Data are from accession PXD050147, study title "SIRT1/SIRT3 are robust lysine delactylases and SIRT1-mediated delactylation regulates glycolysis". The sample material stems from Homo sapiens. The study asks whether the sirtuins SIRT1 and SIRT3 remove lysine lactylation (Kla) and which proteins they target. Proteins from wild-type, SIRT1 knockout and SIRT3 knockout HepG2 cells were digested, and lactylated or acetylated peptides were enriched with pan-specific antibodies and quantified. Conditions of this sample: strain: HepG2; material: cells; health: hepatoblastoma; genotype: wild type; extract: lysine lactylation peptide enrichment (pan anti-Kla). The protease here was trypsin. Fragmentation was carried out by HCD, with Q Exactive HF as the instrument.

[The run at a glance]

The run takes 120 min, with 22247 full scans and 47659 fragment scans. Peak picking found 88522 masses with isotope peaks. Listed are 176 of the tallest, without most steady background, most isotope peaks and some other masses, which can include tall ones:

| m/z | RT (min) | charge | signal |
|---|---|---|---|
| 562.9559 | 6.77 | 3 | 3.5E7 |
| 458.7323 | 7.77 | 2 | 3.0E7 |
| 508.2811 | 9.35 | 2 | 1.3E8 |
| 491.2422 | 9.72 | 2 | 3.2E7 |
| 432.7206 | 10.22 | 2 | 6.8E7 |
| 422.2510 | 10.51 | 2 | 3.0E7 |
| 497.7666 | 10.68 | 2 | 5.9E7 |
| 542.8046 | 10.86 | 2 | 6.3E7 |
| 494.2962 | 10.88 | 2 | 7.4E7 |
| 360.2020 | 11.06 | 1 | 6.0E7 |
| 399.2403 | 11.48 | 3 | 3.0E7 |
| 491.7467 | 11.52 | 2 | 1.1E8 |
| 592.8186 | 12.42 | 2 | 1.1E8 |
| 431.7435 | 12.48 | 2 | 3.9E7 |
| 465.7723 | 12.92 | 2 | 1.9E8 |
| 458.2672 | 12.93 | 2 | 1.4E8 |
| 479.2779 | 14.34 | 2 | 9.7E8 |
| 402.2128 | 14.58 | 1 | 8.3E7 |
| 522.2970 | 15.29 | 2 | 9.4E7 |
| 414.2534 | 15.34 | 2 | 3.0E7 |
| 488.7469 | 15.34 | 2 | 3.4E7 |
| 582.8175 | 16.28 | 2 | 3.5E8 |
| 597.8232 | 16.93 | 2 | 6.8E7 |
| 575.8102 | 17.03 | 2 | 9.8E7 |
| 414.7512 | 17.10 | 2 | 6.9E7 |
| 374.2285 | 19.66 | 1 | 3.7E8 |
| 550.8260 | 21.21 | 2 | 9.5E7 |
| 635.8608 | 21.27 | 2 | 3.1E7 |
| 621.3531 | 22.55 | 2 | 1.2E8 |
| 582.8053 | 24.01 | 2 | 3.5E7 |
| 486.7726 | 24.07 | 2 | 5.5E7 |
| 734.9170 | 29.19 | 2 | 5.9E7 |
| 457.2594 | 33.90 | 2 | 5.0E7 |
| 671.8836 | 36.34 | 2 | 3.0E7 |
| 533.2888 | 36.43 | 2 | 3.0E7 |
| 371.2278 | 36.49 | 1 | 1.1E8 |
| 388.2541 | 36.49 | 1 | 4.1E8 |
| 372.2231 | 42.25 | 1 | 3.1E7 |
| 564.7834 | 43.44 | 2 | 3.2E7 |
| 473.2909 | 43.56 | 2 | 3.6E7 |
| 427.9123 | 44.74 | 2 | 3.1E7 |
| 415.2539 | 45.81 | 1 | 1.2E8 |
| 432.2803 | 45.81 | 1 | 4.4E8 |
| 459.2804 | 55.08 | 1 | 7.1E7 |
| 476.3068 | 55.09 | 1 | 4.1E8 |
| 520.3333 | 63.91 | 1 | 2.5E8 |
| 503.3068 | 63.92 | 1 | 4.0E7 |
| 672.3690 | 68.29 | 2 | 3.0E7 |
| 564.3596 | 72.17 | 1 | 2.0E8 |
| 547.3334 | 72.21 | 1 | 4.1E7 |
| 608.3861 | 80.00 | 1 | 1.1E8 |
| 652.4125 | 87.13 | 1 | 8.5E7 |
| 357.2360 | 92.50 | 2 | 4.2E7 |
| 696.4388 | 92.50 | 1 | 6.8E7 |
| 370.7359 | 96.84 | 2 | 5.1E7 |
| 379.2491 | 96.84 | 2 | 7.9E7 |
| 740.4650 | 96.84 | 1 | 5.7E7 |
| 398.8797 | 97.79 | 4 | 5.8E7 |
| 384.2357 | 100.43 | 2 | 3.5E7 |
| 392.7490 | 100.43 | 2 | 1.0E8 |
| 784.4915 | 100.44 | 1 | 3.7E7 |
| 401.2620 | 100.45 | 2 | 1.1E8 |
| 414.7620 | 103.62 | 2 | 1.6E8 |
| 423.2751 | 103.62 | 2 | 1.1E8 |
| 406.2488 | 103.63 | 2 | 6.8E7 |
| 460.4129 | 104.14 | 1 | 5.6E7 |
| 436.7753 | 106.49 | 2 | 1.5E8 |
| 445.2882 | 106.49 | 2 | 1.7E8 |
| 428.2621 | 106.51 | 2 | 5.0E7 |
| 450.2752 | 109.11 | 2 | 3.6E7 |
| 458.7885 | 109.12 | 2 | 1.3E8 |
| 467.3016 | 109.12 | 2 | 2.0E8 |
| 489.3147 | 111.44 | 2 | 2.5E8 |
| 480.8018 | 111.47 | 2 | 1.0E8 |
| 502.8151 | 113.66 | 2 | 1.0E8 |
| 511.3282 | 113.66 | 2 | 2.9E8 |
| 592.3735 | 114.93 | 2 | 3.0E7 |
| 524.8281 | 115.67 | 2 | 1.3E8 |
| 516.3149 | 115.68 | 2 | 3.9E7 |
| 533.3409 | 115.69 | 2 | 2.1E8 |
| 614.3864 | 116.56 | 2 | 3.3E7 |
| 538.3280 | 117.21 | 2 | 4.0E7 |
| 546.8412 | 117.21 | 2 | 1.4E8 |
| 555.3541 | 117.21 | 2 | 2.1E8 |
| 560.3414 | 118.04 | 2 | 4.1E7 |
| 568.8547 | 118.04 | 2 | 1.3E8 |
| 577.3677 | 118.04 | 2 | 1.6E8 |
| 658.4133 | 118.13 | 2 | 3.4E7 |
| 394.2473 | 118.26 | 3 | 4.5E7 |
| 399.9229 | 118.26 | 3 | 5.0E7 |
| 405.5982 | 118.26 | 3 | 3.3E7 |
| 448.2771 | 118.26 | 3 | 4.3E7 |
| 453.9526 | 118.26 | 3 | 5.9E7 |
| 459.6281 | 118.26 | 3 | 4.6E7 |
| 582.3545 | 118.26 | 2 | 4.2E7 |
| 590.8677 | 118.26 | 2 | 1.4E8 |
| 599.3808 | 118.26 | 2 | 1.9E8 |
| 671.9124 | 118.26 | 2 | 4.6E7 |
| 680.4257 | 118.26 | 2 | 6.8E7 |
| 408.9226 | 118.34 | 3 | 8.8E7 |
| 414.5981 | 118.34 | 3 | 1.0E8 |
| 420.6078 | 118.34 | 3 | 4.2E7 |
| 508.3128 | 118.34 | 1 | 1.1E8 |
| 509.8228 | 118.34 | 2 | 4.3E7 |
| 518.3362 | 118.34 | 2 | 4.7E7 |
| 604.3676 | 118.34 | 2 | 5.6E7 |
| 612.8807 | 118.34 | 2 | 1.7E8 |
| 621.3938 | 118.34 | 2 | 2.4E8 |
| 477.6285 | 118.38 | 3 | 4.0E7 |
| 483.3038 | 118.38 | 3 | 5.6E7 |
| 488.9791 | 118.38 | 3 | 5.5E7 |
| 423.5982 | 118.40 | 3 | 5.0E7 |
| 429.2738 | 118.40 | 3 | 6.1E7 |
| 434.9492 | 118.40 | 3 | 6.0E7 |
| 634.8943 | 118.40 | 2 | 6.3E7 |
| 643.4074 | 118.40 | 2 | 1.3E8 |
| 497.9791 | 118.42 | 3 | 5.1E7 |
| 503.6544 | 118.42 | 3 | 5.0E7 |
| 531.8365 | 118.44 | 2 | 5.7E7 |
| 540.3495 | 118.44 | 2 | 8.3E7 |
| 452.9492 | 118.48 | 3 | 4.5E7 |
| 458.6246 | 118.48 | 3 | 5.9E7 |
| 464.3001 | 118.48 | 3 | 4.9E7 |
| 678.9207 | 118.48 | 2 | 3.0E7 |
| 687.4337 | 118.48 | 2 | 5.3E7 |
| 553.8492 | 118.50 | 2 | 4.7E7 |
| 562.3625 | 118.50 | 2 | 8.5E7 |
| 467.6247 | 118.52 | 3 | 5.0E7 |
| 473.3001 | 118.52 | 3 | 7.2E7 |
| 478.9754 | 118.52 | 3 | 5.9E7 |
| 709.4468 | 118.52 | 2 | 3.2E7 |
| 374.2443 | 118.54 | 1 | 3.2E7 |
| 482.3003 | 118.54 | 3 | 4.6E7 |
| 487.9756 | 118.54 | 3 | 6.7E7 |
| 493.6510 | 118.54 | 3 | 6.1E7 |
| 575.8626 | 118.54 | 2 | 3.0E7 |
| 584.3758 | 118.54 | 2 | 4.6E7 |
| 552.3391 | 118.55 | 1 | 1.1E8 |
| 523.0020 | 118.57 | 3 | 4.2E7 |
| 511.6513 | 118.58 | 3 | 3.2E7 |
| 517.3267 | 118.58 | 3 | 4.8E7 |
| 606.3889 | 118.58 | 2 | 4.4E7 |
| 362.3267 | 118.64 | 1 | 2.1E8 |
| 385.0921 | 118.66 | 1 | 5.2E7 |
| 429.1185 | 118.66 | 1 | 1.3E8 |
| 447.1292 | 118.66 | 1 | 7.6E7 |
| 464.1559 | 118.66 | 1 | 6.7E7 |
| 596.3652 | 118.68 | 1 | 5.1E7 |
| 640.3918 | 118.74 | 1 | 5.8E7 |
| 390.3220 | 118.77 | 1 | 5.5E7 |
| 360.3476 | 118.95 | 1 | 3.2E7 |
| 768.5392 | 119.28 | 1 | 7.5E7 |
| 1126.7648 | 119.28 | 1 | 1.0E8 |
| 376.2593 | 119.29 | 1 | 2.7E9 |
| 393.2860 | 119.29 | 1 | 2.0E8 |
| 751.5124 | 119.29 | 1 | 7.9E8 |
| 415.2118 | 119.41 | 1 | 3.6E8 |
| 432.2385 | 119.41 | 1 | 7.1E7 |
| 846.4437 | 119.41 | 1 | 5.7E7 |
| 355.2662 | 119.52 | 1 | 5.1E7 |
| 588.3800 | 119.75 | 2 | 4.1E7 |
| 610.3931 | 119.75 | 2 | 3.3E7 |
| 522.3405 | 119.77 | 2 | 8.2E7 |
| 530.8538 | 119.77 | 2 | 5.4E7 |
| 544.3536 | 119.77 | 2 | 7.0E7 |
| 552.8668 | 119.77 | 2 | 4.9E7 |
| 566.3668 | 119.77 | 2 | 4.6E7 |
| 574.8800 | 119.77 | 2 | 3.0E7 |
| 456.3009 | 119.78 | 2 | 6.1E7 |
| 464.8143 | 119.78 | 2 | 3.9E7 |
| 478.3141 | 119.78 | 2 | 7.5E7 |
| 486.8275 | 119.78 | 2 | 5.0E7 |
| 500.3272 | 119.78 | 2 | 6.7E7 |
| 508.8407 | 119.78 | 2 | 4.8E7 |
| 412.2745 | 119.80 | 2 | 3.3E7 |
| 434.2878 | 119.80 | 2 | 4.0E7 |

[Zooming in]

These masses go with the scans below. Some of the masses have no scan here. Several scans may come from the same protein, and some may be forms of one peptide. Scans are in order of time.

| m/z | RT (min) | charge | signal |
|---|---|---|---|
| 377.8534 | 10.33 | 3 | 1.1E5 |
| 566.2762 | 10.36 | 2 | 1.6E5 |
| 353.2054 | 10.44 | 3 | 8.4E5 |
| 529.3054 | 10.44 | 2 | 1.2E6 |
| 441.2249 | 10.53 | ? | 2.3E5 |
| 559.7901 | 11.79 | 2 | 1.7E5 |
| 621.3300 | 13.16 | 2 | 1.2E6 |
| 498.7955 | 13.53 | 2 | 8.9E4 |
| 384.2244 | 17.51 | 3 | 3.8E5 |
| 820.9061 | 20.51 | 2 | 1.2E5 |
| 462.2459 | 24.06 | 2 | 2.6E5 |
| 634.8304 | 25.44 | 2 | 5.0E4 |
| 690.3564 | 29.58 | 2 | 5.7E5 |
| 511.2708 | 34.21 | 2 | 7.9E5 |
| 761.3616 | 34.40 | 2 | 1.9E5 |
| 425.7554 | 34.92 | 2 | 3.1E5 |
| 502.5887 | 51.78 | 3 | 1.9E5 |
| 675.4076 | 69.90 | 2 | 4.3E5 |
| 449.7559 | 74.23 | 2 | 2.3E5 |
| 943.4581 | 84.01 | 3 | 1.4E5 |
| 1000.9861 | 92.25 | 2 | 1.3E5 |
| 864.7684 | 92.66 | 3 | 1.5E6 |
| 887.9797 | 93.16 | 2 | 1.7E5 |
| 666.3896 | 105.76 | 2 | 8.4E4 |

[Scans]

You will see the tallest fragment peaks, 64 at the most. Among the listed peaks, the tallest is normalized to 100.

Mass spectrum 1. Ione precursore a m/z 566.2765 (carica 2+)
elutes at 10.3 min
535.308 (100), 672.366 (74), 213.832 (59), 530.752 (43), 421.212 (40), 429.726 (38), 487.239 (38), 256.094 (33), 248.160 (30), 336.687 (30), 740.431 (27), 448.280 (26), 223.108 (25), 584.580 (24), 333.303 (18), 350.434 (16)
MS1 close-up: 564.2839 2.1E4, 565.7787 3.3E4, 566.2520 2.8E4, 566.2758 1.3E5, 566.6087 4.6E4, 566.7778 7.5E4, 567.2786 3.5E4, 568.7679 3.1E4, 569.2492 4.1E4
Likeliest peptide: ASDWHSK(lac)TK [75%]; alternatively ASDWHSKTK(lac) [15%]
Ions assigned for the first candidate: 248.16 y2 | 256.09 b3-H2O | 336.69 y5²⁺ | 421.21 y6-NH3²⁺ | 429.73 y6²⁺ | 448.28 y3 | 487.24 y7²⁺ | 530.75 y8²⁺ | 535.31 y4 | 672.37 y5

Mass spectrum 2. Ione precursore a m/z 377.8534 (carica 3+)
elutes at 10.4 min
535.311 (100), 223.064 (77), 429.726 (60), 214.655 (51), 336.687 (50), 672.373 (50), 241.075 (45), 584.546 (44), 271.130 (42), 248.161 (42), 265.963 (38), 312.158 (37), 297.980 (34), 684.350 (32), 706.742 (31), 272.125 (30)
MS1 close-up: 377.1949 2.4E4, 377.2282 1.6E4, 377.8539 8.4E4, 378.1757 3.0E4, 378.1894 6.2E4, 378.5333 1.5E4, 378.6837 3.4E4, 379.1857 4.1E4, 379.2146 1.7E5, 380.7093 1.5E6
Likeliest peptide: ASDWHSK(lac)TK [85%]
Ions assigned: 248.16 y2 | 336.69 y5²⁺ | 429.73 y6²⁺ | 535.31 y4 | 672.37 y5

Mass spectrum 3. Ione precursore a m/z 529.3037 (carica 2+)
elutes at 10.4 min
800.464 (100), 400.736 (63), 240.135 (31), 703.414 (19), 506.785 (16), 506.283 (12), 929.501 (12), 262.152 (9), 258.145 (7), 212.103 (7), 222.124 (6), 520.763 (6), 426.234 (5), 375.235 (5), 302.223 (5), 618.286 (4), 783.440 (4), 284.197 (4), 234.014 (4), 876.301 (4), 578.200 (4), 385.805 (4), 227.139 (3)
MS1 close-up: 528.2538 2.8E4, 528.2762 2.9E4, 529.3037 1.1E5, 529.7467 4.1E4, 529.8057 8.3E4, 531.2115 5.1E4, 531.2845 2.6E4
Likeliest peptide: KEPGAK(lac)ISR [70%]
Ions assigned: 240.14 b2-H2O | 258.15 b2 | 262.15 y2 | 375.24 y3 | 400.74 y7²⁺ | 426.23 int. PGAK(lac) | 703.41 y6 | 783.44 y7-NH3 | 800.46 y7 | 929.50 y8

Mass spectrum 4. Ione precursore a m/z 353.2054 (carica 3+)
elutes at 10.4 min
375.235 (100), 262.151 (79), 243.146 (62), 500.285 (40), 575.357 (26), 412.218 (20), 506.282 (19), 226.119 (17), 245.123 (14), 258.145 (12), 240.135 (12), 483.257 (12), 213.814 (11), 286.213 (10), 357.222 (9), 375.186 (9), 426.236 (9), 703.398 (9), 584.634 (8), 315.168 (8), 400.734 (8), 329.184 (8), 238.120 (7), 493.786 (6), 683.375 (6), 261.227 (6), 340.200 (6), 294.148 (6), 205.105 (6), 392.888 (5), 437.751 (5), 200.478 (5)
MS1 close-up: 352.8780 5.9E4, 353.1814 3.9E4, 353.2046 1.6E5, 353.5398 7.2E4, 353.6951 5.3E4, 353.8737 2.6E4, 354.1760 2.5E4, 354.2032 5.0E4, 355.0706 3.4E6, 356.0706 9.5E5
Likeliest peptide: KEPGAK(lac)ISR [75%]
Ions assigned: 226.12 int. PGA | 240.14 b2-H2O | 245.12 y2-NH3 | 258.15 b2 | 262.15 y2 | 329.18 int. GAK(lac) | 357.22 y3-H2O | 375.24 y3 | 400.73 y7²⁺ | 412.22 b4 | 426.24 int. PGAK(lac) | 483.26 b5 | 575.36 y4 | 683.38 b6

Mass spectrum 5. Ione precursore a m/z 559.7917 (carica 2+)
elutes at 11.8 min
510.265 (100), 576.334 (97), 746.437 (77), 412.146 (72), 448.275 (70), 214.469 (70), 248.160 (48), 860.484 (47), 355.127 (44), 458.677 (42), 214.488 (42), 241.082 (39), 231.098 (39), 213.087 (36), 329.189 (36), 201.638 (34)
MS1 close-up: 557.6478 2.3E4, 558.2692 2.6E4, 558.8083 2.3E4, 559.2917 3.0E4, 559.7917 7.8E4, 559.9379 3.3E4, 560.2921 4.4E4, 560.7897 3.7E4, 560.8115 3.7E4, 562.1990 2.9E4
Likeliest peptide: EENGLQK(lac)TK [90%]
Ions assigned: 231.10 a2 | 241.08 b2-H2O | 248.16 y2 | 355.13 b3-H2O | 412.15 b4-H2O | 448.28 y3 | 576.33 y4 | 746.44 y6 | 860.48 y7

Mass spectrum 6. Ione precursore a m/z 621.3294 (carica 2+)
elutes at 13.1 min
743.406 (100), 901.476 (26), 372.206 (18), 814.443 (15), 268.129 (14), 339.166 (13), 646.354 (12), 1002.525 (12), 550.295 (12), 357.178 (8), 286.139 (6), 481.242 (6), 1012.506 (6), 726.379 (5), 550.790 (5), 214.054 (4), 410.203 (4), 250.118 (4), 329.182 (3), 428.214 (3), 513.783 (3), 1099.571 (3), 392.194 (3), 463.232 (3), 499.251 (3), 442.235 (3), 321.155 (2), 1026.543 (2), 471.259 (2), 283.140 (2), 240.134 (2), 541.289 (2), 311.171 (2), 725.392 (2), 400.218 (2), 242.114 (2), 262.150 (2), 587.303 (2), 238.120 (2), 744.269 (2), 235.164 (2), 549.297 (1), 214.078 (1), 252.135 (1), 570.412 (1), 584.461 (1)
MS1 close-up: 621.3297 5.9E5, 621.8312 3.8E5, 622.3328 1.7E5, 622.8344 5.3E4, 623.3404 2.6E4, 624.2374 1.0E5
Likeliest peptide: AAPTSAPPSK(lac)SR [90%]
Ions assigned: 240.13 b3 | 262.15 y2 | 268.13 int. PTS-H2O | 286.14 int. PTS | 357.18 int. APTS | 372.21 y6²⁺ | 400.22 a5 | 410.20 b5-H2O | 428.21 b5 | 442.24 y8-H2O²⁺ | 471.26 a6 | 481.24 b6-H2O | 499.25 b6 | 541.29 y10-H2O²⁺ | 549.30 y4 | 550.30 y10²⁺ | 646.35 y5 | 725.39 y6-H2O | 726.38 y6-NH3 | 743.41 y6 | 814.44 y7 | 901.48 y8 | 1002.53 y9 | 1099.57 y10

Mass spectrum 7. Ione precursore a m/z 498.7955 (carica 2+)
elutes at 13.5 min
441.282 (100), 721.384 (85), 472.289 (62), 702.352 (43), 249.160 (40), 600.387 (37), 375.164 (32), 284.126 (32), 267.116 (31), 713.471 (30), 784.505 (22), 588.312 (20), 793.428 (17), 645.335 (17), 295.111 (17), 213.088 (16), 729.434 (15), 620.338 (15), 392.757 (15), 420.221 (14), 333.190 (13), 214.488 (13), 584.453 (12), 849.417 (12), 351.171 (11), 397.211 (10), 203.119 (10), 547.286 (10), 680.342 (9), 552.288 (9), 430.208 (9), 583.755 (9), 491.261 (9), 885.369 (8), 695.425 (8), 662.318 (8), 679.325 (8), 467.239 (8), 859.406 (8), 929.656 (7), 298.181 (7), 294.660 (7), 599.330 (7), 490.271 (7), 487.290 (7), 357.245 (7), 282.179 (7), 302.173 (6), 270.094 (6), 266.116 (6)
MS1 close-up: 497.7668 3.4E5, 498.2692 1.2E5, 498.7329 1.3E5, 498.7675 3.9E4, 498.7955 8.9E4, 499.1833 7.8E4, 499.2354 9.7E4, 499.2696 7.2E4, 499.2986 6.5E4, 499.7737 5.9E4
Likeliest peptide: DPALKPK(lac)R [90%]
Ions assigned: 213.09 b2 | 266.12 b3-H2O | 284.13 b3 | 357.25 y5²⁺ | 392.76 y6²⁺ | 397.21 b4 | 441.28 y7²⁺ | 472.29 y3 | 600.39 y4 | 713.47 y5 | 784.51 y6

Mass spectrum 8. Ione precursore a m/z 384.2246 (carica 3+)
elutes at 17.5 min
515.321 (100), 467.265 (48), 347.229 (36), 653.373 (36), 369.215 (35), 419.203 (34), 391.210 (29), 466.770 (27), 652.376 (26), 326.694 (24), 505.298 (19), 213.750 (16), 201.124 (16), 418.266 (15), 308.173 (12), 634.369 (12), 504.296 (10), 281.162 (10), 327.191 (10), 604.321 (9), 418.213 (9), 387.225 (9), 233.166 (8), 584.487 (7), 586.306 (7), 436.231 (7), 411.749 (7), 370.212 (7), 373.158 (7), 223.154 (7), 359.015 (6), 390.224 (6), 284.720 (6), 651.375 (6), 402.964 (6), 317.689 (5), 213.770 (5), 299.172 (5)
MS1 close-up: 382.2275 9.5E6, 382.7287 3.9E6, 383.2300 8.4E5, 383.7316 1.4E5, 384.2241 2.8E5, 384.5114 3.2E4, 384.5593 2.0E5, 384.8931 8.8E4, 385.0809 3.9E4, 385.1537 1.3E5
Likeliest peptide: SIQGIHPAK(lac)K [80%]; alternatively SIQGIHPAKK(lac) [10%]
Ions assigned for the first candidate: 201.12 b2 | 299.17 int. IQG | 308.17 int. GIH | 326.69 y5²⁺ | 347.23 y2 | 369.22 int. PAK(lac) | 411.75 y7²⁺ | 418.27 y3 | 436.23 int. QGIH | 467.27 y8-NH3²⁺ | 515.32 y4 | 652.38 y5

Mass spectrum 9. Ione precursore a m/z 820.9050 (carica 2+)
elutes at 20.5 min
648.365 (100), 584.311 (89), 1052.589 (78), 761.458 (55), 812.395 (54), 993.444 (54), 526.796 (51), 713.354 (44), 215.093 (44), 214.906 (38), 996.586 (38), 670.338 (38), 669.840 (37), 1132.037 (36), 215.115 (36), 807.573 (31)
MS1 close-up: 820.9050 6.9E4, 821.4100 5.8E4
Likeliest peptide: TNSGGGDGPHISSK(lac)VR [35%]
Ions assigned: 526.80 y9²⁺ | 584.31 y10²⁺ | 648.37 y5 | 669.84 y13²⁺ | 670.34 y13²⁺+i | 713.35 y14²⁺ | 761.46 y6 | 812.40 precursor-NH3²⁺ | 993.44 b11 | 1052.59 y9

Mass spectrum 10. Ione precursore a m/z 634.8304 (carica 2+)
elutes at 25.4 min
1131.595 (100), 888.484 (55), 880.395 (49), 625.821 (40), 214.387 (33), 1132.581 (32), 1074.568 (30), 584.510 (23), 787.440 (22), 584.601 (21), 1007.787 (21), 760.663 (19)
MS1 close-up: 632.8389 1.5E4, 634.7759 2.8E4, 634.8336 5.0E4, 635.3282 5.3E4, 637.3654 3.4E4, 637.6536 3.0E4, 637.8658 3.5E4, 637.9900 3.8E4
Likeliest peptide: HGWTQGK(lac)GLGR [35%]
Ions assigned: 625.82 precursor-H2O²⁺ | 787.44 y7 | 888.48 y8 | 1074.57 y9 | 1131.60 y10

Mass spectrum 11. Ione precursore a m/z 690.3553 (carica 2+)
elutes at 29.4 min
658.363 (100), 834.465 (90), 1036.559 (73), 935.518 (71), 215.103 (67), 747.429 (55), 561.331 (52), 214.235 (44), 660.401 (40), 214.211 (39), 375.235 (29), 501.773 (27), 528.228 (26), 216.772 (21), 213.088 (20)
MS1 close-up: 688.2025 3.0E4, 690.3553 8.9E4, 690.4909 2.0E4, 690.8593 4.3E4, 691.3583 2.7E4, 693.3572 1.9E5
Likeliest peptide: DVETTSSVSVK(lac)R [90%]
Ions assigned: 215.10 b2 | 375.24 y2 | 528.23 b5-H2O | 561.33 y4 | 660.40 y5 | 747.43 y6 | 834.47 y7 | 935.52 y8 | 1036.56 y9

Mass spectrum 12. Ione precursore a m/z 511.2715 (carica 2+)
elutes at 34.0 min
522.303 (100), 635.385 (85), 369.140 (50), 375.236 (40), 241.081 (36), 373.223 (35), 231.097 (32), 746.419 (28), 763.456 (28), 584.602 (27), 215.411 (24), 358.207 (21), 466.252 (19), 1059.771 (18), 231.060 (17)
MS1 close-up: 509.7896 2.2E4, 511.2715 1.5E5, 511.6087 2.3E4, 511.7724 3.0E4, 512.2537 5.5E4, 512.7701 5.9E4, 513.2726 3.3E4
Likeliest peptide: EEQLFK(lac)R [75%]
Ions assigned: 231.10 a2 | 241.08 b2-H2O | 358.21 y2-NH3 | 369.14 b3-H2O | 375.24 y2 | 522.30 y3 | 635.39 y4 | 746.42 y5-NH3 | 763.46 y5

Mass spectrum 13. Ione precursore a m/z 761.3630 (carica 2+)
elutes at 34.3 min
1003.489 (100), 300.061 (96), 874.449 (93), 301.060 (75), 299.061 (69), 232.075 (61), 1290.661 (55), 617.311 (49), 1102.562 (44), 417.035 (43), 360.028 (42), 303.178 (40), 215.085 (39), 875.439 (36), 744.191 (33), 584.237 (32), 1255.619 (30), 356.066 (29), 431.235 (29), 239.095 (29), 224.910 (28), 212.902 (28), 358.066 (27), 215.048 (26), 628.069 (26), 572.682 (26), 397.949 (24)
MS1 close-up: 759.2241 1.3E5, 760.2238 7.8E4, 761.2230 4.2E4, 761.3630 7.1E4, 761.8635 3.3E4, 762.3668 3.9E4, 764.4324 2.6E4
Likeliest peptide: AC(cam)STVEGK(lac)WQQR [90%]
Ions assigned: 232.08 b2 | 303.18 y2 | 431.24 y3 | 617.31 y4 | 874.45 y6 | 1003.49 y7 | 1102.56 y8 | 1290.66 y10

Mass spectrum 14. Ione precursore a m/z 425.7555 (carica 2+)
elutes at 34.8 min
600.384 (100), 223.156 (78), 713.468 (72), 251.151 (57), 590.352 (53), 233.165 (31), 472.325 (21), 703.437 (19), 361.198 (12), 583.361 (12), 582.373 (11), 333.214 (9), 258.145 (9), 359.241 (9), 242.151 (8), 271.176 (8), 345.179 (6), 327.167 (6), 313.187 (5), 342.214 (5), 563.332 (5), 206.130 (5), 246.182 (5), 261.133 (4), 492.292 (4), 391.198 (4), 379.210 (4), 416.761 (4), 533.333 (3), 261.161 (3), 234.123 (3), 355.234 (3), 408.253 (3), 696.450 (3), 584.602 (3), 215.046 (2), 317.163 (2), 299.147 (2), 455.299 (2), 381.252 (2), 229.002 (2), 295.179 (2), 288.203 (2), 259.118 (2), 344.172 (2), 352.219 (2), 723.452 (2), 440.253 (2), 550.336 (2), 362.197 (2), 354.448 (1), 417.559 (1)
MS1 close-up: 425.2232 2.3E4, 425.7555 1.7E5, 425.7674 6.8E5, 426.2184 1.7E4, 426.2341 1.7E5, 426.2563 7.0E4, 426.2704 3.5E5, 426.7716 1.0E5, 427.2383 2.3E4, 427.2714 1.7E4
Likeliest peptide: FLGK(lac)SVK [90%]
Ions assigned: 233.17 a2 | 246.18 y2 | 261.16 b2 | 327.17 int. GK(lac)S-H2O | 333.21 y3 | 345.18 int. GK(lac)S | 352.22 y6²⁺ | 533.33 y4 | 590.35 y5 | 703.44 y6

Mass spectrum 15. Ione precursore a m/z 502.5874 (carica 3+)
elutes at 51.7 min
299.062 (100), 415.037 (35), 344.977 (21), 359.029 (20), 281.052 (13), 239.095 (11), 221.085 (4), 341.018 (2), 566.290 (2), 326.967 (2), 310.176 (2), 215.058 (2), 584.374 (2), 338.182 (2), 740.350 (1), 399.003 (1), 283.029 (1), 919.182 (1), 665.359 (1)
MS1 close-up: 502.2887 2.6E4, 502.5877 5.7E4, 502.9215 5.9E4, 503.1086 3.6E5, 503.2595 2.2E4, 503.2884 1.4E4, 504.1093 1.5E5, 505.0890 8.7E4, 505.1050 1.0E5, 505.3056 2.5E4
Likeliest peptide: HK(lac)LDVTSVEDYK [35%]
Ions assigned: 310.18 y2 | 338.18 b2 | 566.29 b4 | 665.36 b5 | 740.35 y6

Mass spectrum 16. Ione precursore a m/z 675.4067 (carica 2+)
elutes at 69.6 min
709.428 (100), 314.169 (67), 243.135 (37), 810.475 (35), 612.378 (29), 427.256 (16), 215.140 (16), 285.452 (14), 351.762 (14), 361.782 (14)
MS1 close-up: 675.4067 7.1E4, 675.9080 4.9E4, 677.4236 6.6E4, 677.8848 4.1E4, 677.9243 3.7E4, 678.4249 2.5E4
Likeliest peptide: LEAIITPPPAK(lac)K [85%]
Ions assigned: 215.14 a2 | 243.14 b2 | 314.17 b3 | 427.26 b4 | 612.38 y5 | 709.43 y6 | 810.48 y7

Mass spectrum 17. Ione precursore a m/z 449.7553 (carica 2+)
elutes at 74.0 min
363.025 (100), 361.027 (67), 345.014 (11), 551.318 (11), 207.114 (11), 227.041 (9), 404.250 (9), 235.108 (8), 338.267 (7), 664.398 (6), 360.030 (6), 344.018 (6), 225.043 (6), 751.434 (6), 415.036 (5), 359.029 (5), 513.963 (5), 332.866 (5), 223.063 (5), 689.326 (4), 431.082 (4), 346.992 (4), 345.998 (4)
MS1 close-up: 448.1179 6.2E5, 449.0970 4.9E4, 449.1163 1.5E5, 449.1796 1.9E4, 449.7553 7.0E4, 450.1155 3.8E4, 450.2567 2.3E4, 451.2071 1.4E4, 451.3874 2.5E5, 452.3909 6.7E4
Likeliest peptide: FSLFGK(lac)K [85%]
Ions assigned: 207.11 a2 | 235.11 b2 | 404.25 y3 | 551.32 y4 | 664.40 y5 | 751.43 y6

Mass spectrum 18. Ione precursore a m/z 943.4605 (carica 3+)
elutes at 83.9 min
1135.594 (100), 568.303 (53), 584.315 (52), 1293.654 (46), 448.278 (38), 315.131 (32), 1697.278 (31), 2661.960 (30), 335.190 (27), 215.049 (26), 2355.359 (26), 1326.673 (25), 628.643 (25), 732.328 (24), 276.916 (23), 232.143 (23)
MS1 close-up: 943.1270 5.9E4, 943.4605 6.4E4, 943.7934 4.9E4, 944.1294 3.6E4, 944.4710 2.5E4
Likeliest peptide: QGEVSK(lac)AASADSTTEGTPADGFTVLSTK with an M+1 precursor [40%]
Ions assigned: 315.13 b3 | 335.19 y3 | 448.28 y4 | 568.30 y11²⁺ | 1135.59 y11 | 1293.65 y13

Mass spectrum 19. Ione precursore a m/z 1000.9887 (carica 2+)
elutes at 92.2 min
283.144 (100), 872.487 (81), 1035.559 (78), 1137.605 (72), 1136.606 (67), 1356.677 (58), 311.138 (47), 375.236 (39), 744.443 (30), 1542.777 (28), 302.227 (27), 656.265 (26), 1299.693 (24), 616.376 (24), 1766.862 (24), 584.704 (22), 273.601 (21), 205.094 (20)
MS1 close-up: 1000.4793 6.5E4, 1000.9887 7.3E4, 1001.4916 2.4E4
Likeliest peptide: YFFGEGYTYGAQLQK(lac)R with an M+1 precursor [90%]
Ions assigned: 283.14 a2 | 311.14 b2 | 375.24 y2 | 616.38 y4 | 744.44 y5 | 872.49 y7 | 1035.56 y8 | 1136.61 y9 | 1137.61 y9+i | 1299.69 y10 | 1356.68 y11 | 1542.78 y13

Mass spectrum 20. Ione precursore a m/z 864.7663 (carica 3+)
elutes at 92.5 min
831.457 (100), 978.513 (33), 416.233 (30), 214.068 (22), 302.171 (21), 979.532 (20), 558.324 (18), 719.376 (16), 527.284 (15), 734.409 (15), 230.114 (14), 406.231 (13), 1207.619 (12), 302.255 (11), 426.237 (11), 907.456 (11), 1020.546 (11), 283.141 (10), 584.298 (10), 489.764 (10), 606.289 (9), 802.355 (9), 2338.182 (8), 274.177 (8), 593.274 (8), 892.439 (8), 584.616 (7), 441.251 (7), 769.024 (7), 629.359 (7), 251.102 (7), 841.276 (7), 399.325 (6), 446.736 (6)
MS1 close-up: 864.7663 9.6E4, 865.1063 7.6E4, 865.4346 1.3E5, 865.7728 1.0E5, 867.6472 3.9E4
Likeliest peptide: K(lac)TPQGPPEIYSDTQFPSLQSTAK [40%]
Ions assigned: 230.11 int. TQ | 251.10 int. YS | 274.18 a2 | 283.14 int. PQG | 302.17 b2 | 406.23 y4 | 416.23 y8²⁺ | 426.24 int. PSLQ | 489.76 y9²⁺ | 527.28 b4 | 584.30 b5 | 606.29 int. PQGPPE | 629.36 y6-H2O | 734.41 y7 | 831.46 y8 | 907.46 b8 | 978.51 y9 | 1020.55 b9 | 1207.62 y11

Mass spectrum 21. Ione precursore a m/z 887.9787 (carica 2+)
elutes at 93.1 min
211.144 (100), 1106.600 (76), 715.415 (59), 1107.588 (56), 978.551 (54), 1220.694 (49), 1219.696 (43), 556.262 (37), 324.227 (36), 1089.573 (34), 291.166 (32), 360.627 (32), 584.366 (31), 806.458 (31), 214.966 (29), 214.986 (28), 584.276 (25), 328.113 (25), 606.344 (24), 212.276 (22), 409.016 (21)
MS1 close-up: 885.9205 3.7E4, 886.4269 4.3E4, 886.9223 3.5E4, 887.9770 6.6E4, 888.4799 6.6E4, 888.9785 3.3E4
Likeliest peptide: DTEPLIQTAK(lac)TTLGSK [40%]
Ions assigned: 211.14 int. PL | 291.17 y3 | 324.23 int. PLI | 328.11 b3-H2O | 556.26 b5 | 606.34 y6 | 715.42 y13²⁺ | 806.46 y7 | 978.55 y9 | 1089.57 y10-NH3 | 1106.60 y10 | 1219.70 y11 | 1220.69 y11+i

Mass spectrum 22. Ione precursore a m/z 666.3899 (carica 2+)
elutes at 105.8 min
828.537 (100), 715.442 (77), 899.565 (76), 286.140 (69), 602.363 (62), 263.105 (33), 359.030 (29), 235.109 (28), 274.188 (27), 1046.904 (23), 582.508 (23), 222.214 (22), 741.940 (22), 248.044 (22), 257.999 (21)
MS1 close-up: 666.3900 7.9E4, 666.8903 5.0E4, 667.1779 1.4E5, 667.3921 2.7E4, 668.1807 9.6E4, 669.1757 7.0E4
Likeliest peptide: GLDFALLQK(lac)VR [90%]
Ions assigned: 235.11 int. DF-CO | 263.11 int. DF | 274.19 y2 | 286.14 b3 | 602.36 y4 | 715.44 y5 | 828.54 y6 | 899.57 y7

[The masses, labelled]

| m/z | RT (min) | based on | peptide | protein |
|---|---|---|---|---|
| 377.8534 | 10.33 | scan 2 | ASDWHSK(lac)TK | UIMC1 |
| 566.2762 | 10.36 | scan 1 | ASDWHSK(lac)TK (site uncertain) | UIMC1 |
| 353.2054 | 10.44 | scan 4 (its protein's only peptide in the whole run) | KEPGAK(lac)ISR (uncertain) | HMGN3, if the peptide is right (rests on one peptide) |
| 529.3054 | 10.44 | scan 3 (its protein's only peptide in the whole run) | KEPGAK(lac)ISR (uncertain) | HMGN3, if the peptide is right (rests on one peptide) |
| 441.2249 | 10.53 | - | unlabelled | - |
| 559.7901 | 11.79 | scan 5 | EENGLQK(lac)TK | UIMC1 |
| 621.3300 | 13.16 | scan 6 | AAPTSAPPSK(lac)SR | IK |
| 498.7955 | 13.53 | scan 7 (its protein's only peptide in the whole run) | DPALKPK(lac)R | ALKBH5 (rests on one peptide) |
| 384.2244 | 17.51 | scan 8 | SIQGIHPAK(lac)K (site uncertain) | RBM33 |
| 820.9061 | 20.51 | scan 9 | TNSGGGDGPHISSK(lac)VR (only a guess) | RBM33, if the peptide is right |
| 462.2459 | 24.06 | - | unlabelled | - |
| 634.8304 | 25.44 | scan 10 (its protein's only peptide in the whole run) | HGWTQGK(lac)GLGR (only a guess) | GPATCH4, if the peptide is right (rests on one peptide) |
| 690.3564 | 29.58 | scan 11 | DVETTSSVSVK(lac)R | UIMC1 |
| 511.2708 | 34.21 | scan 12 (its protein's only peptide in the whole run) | EEQLFK(lac)R (uncertain) | KPNA1 (or a close relative), if the peptide is right (rests on one peptide) |
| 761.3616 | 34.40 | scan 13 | AC(cam)STVEGK(lac)WQQR | UIMC1 |
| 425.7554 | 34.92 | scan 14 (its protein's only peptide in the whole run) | FLGK(lac)SVK | WDR44 (rests on one peptide) |
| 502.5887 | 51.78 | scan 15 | HK(lac)LDVTSVEDYK (only a guess) | CCT5, if the peptide is right |
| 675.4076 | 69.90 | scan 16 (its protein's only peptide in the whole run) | LEAIITPPPAK(lac)K | MACROH2A1 (rests on one peptide) |
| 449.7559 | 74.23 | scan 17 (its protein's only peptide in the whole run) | FSLFGK(lac)K | SPTBN1 (rests on one peptide) |
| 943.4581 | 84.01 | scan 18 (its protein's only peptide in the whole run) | QGEVSK(lac)AASADSTTEGTPADGFTVLSTK with an M+1 precursor (only a guess) | MACROH2A1, if the peptide is right (rests on one peptide) |
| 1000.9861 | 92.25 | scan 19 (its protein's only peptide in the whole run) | YFFGEGYTYGAQLQK(lac)R with an M+1 precursor | ALKBH5 (rests on one peptide) |
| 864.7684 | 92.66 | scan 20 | K(lac)TPQGPPEIYSDTQFPSLQSTAK (only a guess) | CDV3, if the peptide is right |
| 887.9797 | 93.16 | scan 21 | DTEPLIQTAK(lac)TTLGSK (only a guess) | CCT5, if the peptide is right |
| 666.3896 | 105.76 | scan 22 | GLDFALLQK(lac)VR | IK |

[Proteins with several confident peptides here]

- Scans 1, 2, 5, 11 and 13: 4 peptides of BRCA1-A complex subunit RAP80 (UIMC1, Q96RL1). These scans cover residues 21-32, 53-61, 366-374 and 600-611 of its 719 residues.
- Scans 6 and 22: 2 peptides of Protein Red (IK, Q13123). These scans cover residues 45-56 and 165-175 of its 557 residues.
- Scans 7 and 19: 2 peptides of RNA demethylase ALKBH5 (ALKBH5, Q6P6C2). These scans cover residues 133-148 and 317-324 of its 394 residues.